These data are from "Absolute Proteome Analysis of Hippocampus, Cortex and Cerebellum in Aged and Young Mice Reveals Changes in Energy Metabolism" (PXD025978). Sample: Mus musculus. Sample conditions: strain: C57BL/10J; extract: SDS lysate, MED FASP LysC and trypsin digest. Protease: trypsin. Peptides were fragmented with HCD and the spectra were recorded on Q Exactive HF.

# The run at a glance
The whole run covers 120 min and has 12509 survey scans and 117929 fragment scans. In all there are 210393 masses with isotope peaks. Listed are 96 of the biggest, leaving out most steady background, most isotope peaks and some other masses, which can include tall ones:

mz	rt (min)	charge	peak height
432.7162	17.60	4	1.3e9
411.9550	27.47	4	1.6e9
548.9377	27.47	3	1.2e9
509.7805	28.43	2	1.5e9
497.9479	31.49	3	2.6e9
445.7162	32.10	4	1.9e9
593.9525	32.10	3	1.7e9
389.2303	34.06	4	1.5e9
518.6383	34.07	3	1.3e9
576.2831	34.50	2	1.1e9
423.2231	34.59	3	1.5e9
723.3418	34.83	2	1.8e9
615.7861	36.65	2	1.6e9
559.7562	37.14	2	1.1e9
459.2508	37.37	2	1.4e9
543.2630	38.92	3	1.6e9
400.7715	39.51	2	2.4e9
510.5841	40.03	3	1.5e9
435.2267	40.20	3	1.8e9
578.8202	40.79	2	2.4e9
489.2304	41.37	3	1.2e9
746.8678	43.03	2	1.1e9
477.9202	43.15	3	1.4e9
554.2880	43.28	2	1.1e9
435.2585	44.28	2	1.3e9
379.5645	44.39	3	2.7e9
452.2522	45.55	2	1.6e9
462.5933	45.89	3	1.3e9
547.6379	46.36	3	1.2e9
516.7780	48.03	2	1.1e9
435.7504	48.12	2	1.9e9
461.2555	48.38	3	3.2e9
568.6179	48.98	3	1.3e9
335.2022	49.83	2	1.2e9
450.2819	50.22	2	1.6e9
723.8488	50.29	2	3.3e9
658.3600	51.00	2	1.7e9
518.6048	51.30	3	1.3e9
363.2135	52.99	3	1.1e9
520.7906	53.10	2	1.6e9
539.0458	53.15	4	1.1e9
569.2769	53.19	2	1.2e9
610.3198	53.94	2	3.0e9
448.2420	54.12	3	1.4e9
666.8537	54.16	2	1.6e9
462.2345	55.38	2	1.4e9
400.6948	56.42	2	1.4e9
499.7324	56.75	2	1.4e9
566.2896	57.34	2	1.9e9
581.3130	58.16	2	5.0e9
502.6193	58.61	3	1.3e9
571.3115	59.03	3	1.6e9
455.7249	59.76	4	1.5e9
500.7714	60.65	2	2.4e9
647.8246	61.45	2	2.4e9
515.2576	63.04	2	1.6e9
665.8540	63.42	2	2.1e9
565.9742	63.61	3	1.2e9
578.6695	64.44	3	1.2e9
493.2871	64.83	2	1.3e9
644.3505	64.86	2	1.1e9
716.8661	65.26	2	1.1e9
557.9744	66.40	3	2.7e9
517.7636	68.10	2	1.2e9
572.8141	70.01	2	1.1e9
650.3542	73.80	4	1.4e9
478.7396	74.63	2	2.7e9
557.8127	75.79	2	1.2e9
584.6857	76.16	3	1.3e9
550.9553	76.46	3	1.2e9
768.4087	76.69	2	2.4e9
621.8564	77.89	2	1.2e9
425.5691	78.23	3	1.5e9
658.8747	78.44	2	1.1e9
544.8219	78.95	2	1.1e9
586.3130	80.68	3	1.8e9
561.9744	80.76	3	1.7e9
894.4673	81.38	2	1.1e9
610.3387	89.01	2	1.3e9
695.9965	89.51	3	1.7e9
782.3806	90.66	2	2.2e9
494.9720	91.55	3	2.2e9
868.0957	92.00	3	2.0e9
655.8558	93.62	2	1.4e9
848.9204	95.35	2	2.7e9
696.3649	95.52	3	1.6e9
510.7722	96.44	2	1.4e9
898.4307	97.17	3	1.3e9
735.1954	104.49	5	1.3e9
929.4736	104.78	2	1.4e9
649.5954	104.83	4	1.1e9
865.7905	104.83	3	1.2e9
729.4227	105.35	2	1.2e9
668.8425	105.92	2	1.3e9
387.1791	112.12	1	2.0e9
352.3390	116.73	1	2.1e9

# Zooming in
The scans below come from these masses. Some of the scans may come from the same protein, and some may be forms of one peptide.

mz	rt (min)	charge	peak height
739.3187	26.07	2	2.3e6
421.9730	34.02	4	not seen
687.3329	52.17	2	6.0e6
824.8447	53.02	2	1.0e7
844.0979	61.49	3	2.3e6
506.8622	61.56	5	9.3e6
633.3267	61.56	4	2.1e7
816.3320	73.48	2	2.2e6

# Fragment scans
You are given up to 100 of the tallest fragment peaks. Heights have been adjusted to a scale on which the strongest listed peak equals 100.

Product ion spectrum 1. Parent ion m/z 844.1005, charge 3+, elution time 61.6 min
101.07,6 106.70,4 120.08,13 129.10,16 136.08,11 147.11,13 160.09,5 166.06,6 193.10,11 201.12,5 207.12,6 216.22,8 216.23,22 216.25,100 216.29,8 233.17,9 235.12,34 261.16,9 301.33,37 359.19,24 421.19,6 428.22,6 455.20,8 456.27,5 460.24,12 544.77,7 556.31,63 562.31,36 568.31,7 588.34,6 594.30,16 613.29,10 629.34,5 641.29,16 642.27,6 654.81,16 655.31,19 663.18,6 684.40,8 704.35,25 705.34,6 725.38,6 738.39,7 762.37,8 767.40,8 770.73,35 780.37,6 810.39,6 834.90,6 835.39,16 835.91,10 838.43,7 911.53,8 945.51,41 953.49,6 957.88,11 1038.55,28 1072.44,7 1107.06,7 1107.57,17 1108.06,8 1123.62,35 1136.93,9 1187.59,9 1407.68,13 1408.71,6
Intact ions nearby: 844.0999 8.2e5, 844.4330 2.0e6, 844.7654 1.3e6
Peptide: GYPHWPARVDEVPDGAVKPPTNK, 0.90
Peak assignments: 556.31 (y5) | 945.51 (y18 2+) | 562.31 (y11 2+) | 770.73 (y21 3+) | 1123.62 (y11) | 1038.55 (y19 2+) | 704.35 (b12 2+) | 655.31 (b11 2+ isotope) | 1107.57 (y20 2+ isotope) | 654.81 (b11 2+) | 641.29 (b5) | 129.10 (y1-H2O) | 1407.68 (b12) | 147.11 (y1) | 193.10 (a2) | 136.08 (Imm-Y) | 613.29 (a5) | 261.16 (y2) | 911.53 (y9) | 684.40 (y6) | 455.20 (b4) | 1107.06 (y20 2+) | 568.31 (internal PDGAVK) | 738.39 (y20 3+) | 838.43 (precursor-NH3 3+) | 810.39 (b14 2+) | 725.38 (y14-NH3 2+) | 456.27 (y9 2+)

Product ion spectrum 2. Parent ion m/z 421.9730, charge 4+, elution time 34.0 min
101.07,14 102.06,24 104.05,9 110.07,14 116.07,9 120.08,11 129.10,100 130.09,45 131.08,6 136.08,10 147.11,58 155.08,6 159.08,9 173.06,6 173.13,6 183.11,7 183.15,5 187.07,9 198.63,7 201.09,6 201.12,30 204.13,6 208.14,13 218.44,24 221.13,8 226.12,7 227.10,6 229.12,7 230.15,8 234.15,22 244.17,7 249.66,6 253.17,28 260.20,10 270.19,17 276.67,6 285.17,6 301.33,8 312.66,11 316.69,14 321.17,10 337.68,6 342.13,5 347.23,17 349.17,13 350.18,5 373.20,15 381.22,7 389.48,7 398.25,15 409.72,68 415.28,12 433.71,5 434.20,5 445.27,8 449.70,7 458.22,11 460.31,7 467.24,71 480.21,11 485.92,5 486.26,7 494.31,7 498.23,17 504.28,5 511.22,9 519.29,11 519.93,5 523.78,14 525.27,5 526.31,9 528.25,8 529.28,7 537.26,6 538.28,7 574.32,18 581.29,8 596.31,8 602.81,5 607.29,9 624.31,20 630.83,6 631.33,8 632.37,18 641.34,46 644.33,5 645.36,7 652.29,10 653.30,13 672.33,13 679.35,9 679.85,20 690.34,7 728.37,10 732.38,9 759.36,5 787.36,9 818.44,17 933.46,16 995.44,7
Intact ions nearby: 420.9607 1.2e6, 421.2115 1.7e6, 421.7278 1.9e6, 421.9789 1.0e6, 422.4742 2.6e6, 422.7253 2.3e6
Peptide: unknown

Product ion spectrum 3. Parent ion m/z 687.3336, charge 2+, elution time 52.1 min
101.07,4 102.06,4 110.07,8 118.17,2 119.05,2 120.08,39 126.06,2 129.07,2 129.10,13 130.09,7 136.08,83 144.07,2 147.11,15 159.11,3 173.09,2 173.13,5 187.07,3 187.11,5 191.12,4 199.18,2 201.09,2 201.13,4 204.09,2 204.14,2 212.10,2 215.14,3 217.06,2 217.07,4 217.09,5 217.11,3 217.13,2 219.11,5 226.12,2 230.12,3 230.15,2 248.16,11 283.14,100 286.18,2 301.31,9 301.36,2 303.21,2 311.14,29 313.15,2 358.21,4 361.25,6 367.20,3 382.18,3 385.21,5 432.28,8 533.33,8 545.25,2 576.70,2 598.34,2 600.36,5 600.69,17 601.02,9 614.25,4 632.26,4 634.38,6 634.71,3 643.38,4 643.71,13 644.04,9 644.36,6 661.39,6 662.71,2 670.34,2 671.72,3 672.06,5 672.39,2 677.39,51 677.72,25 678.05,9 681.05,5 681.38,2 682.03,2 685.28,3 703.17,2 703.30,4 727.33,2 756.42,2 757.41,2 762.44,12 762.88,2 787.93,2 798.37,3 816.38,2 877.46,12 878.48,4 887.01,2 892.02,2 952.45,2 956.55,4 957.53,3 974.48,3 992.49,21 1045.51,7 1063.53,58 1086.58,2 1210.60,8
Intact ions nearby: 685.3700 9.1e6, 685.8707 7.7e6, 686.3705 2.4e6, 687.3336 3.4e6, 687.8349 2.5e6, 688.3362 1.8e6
Peptide: YFADDTQTALTK, 0.99
Peak assignments: 283.14 (a2) | 136.08 (Imm-Y) | 1063.53 (y10) | 120.08 (Imm-F) | 311.14 (b2) | 992.49 (y9) | 147.11 (y1) | 129.10 (y1-H2O) | 877.46 (y8) | 762.44 (y7) | 248.16 (y2) | 1210.60 (y11) | 432.28 (y4) | 533.33 (y5) | 1045.51 (y10-H2O) | 130.09 (y1-NH3) | 644.36 (y6-NH3) | 361.25 (y3) | 661.39 (y6) | 219.11 (internal FA) | 191.12 (internal FA-CO) | 643.38 (y6-H2O) | 101.07 (Imm-Q) | 215.14 (internal LT) | 382.18 (b3) | 187.07 (internal AD) | 230.12 (internal TQ) | 974.48 (y9-H2O) | 230.15 (y2-H2O) | 173.09 (internal TA) | 212.10 (internal TQ-H2O) | 286.18 (internal TAL)

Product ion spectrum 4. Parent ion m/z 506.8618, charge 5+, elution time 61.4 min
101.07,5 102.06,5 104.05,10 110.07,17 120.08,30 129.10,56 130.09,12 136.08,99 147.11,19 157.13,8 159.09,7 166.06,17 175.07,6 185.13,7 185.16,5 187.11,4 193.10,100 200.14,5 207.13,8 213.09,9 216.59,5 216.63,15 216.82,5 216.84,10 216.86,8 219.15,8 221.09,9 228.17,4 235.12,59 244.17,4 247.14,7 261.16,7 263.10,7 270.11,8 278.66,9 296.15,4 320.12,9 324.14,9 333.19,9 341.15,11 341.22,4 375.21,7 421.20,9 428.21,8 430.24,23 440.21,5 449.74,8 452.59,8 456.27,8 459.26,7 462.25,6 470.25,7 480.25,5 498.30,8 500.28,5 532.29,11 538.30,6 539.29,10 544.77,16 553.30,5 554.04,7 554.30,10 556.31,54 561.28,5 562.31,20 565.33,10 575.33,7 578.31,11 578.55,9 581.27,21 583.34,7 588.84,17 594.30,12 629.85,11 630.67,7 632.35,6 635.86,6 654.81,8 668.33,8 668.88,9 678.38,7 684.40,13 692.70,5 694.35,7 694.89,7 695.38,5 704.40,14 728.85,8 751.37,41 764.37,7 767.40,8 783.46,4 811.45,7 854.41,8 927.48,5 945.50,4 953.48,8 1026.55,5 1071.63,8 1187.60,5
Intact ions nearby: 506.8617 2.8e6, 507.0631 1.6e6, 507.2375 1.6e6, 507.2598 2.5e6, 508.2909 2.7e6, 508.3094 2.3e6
Same neutral mass as scan 1, in a different charge state and at about the same time. Recurring here: that scan's b11 2+, y1, y2, y5, y6, y9 2+, y11 2+ and y18 2+.
Peptide: GYPHWPARVDEVPDGAVKPPTNK, 0.99
Peak assignments: 193.10 (a2) | 136.08 (Imm-Y) | 129.10 (y1-H2O) | 556.31 (y5) | 562.31 (y11 2+) | 147.11 (y1) | 110.07 (Imm-H) | 684.40 (y6) | 130.09 (y1-NH3) | 341.15 (internal PDGA) | 539.29 (y5-NH3) | 278.66 (y5 2+) | 421.20 (internal PHW) | 221.09 (b2) | 654.81 (b11 2+) | 456.27 (y9 2+) | 270.11 (internal PDG) | 630.67 (y18 3+) | 159.09 (Imm-W) | 459.26 (y4) | 375.21 (y11 3+) | 261.16 (y2) | 538.30 (y5-H2O) | 102.06 (Imm-E) | 553.30 (y11-H2O 2+) | 440.21 (internal PDGAV) | 692.70 (y19 3+) | 1026.55 (y10) | 945.50 (y18 2+) | 783.46 (y7)

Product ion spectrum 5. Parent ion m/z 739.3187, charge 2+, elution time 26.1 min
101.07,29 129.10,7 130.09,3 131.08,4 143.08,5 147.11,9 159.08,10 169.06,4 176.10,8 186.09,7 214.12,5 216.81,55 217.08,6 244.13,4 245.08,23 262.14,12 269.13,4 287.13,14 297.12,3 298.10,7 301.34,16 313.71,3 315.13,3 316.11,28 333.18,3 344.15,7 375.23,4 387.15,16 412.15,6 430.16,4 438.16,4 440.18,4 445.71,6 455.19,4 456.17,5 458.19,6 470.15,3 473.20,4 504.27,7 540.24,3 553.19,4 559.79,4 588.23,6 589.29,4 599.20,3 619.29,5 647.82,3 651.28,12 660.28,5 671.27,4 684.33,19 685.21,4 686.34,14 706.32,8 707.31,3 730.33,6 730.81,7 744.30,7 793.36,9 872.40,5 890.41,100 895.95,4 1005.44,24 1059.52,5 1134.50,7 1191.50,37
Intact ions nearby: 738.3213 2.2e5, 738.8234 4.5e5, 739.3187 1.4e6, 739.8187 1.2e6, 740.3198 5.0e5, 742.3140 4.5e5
Peptide: TGQGEDPSSDELDK, 0.99
Peak assignments: 890.41 (y8) | 1191.50 (y11) | 101.07 (Imm-Q) | 1005.44 (y9) | 245.08 (internal ED) | 387.15 (internal DPSS) | 287.13 (b3) | 651.28 (y12-H2O 2+) | 262.14 (y2) | 159.08 (b2) | 793.36 (y7) | 147.11 (y1) | 706.32 (y6) | 730.81 (precursor-NH3 2+) | 129.10 (y1-H2O) | 504.27 (y4) | 186.09 (internal GQ) | 344.15 (b4) | 1134.50 (y10) | 445.71 (y8 2+) | 588.23 (b6) | 217.08 (internal ED-CO) | 872.40 (y8-H2O) | 456.17 (b5-NH3) | 619.29 (y5) | 660.28 (y12 2+) | 244.13 (y2-H2O) | 131.08 (a2) | 269.13 (b3-H2O) | 473.20 (b5) | 455.19 (b5-H2O) | 430.16 (internal QGED) | 375.23 (y3) | 130.09 (y1-NH3) | 315.13 (internal QGE) | 297.12 (internal QGE-H2O)

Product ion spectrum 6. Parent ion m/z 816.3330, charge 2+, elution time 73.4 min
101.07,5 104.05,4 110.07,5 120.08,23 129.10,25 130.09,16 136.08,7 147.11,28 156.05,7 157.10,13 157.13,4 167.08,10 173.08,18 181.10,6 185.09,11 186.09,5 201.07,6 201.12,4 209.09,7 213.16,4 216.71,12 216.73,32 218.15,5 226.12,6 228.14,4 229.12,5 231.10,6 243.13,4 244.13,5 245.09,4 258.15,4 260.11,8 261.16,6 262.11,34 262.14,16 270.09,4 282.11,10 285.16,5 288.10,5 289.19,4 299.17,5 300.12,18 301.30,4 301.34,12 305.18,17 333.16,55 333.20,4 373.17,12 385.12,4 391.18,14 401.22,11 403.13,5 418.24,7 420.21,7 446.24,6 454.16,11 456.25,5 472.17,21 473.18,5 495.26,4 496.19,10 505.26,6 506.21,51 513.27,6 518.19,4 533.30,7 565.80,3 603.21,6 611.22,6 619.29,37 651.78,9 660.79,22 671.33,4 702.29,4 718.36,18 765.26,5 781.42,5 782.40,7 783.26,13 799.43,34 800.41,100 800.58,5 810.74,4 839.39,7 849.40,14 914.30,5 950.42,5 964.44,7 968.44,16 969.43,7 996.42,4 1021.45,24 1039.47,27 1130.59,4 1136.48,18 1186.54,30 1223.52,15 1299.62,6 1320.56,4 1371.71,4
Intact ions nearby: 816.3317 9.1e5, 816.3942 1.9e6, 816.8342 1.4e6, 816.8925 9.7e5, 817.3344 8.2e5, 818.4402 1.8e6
Peptide: [Gln->pyro-Glu]-QPCPSDGDMVIDEDK, 0.99
Peak assignments: 506.21 (y4) | 619.29 (y5) | 147.11 (y1) | 129.10 (y1-H2O) | 1021.45 (y9) | 660.79 (y12 2+) | 472.17 (internal PSDGD) | 300.12 (internal PSD) | 1136.48 (y10) | 718.36 (y6) | 130.09 (y1-NH3) | 262.14 (y2) | 1223.52 (y11) | 391.18 (y3) | 849.40 (y7) | 783.26 (b8) | 373.17 (y3-H2O) | 496.19 (b5) | 282.11 (internal PSD-H2O) | 651.78 (y12-H2O 2+) | 964.44 (y8) | 209.09 (b2) | 181.10 (a2) | 603.21 (internal PSDGDM) | 611.22 (b6) | 101.07 (Imm-Q) | 244.13 (y2-H2O) | 765.26 (b8-H2O) | 403.13 (internal CPSD) | 914.30 (b9) | 288.10 (internal CPS) | 270.09 (internal CPS-H2O) | 104.05 (Imm-M) | 1320.56 (y12)

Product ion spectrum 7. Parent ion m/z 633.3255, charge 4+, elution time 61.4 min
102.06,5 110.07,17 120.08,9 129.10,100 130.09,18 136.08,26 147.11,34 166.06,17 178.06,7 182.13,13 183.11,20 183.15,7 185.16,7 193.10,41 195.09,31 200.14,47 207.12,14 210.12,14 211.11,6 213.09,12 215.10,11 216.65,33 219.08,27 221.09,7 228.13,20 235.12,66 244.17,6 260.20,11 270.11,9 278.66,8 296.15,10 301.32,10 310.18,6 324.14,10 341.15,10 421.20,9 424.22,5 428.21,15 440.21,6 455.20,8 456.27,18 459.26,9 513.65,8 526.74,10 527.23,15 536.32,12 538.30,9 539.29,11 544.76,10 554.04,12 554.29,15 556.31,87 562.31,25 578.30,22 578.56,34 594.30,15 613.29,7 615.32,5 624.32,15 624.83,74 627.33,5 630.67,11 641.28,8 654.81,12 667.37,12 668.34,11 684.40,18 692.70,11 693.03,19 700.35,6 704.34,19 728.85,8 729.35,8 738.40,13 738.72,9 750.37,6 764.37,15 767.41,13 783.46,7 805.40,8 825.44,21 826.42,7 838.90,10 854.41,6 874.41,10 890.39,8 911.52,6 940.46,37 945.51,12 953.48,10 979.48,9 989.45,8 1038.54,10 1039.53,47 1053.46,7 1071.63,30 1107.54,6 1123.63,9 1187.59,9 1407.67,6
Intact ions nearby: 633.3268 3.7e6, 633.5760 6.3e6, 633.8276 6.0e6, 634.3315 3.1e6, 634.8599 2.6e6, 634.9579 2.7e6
Same neutral mass as scan 4, in a different charge state and at about the same time. Recurring here: that scan's y5 2+, y6, y7, y9 2+, y11 2+, y18 2+, y18 3+ and y19 3+.
Peptide: GYPHWPARVDEVPDGAVKPPTNK, 0.99
Peak assignments: 129.10 (y1-H2O) | 556.31 (y5) | 193.10 (a2) | 147.11 (y1) | 578.56 (y21 4+ isotope) | 136.08 (Imm-Y) | 562.31 (y11 2+) | 578.30 (y21 4+) | 228.13 (internal GAV) | 693.03 (y19 3+ isotope) | 704.34 (b12 2+) | 130.09 (y1-NH3) | 456.27 (y9 2+) | 684.40 (y6) | 110.07 (Imm-H) | 554.29 (y20 4+ isotope) | 738.40 (y20 3+) | 654.81 (b11 2+) | 554.04 (y20 4+) | 667.37 (y6-NH3) | 945.51 (y18 2+) | 539.29 (y5-NH3) | 630.67 (y18 3+) | 692.70 (y19 3+) | 668.34 (internal PARVDE) | 874.41 (b16 2+) | 838.90 (b15 2+) | 341.15 (internal PDGA) | 1038.54 (y19 2+) | 459.26 (y4) | 270.11 (internal PDG) | 421.20 (internal PHW) | 538.30 (y5-H2O) | 979.48 (b18-NH3 2+) | 1123.63 (y11) | 278.66 (y5 2+) | 641.28 (b5) | 455.20 (b4) | 221.09 (b2) | 613.29 (a5) | 783.46 (y7) | 911.52 (y9) | 1407.67 (b12) | 440.21 (internal PDGAV) | 102.06 (Imm-E)

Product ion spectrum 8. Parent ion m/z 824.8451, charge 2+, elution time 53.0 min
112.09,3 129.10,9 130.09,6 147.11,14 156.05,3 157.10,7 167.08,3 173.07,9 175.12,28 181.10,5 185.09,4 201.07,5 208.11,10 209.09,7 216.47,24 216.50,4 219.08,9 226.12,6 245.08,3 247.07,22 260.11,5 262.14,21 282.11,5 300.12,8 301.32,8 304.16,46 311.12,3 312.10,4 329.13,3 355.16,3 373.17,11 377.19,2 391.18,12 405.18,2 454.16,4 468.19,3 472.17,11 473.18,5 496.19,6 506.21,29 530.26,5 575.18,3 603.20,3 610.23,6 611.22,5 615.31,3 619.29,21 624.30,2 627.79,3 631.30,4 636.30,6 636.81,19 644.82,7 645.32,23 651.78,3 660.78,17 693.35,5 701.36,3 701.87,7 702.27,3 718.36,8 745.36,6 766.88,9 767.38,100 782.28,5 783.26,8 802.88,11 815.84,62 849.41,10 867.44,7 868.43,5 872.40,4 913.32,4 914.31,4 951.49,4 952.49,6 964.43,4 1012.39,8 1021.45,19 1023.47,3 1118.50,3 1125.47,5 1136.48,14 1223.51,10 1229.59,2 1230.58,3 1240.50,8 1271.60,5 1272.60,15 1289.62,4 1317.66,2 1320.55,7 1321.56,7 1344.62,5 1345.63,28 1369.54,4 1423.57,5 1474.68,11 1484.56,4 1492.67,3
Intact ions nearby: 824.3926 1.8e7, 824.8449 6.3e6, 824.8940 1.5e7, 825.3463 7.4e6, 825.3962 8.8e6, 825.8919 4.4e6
Against scan 6, the neutral mass is about 17.02 Da heavier. Recurring here: scan 6's y5, y6, y7, y8, y9, y10, y11 and y12 2+. Moved by the same mass: that scan's b2 to 226.12.
Peptide: QPCPSDGDMVIDEDK, 0.99
Peak assignments: 815.84 (precursor-H2O 2+) | 506.21 (y4) | 262.14 (y2) | 619.29 (y5) | 1021.45 (y9) | 660.78 (y12 2+) | 147.11 (y1) | 1136.48 (y10) | 391.18 (y3) | 373.17 (y3-H2O) | 472.17 (internal PSDGD) | 849.41 (y7) | 208.11 (b2-H2O) | 1223.51 (y11) | 129.10 (y1-H2O) | 1012.39 (b10-H2O) | 718.36 (y6) | 1240.50 (b12-H2O) | 783.26 (b8-NH3) | 300.12 (internal PSD) | 209.09 (b2-NH3) | 130.09 (y1-NH3) | 610.23 (b6-H2O) | 226.12 (b2) | 496.19 (b5-NH3) | 1423.57 (y13) | 282.11 (internal PSD-H2O) | 1125.47 (b11-H2O) | 782.28 (b8-H2O) | 913.32 (b9-H2O) | 312.10 (b3-NH3) | 1484.56 (b14-H2O) | 914.31 (b9-NH3) | 964.43 (y8) | 1369.54 (b13-H2O) | 603.20 (internal PSDGDM) | 651.78 (y12-H2O 2+) | 311.12 (b3-H2O) | 329.13 (b3)

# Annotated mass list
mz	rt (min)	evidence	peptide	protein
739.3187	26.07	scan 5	TGQGEDPSSDELDK	Ufl1
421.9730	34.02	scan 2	unknown	-
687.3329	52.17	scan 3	YFADDTQTALTK	Ufl1
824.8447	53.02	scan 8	QPCPSDGDMVIDEDK	Psip1
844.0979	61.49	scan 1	GYPHWPARVDEVPDGAVKPPTNK	Psip1
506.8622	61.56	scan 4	GYPHWPARVDEVPDGAVKPPTNK	Psip1
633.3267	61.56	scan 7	GYPHWPARVDEVPDGAVKPPTNK	Psip1
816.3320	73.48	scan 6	[Gln->pyro-Glu]-QPCPSDGDMVIDEDK	Psip1

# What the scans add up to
- Scans 1, 4, 6, 7 and 8: 2 peptides of PC4 and SFRS1-interacting protein (Psip1, Q99JF8). These scans cover residues 17-39 and 201-215 of its 528 residues.
- Scans 3 and 5: 2 peptides of E3 UFM1-protein ligase 1 (Ufl1, Q8CCJ3). These scans cover residues 559-570 and 745-758 of its 793 residues.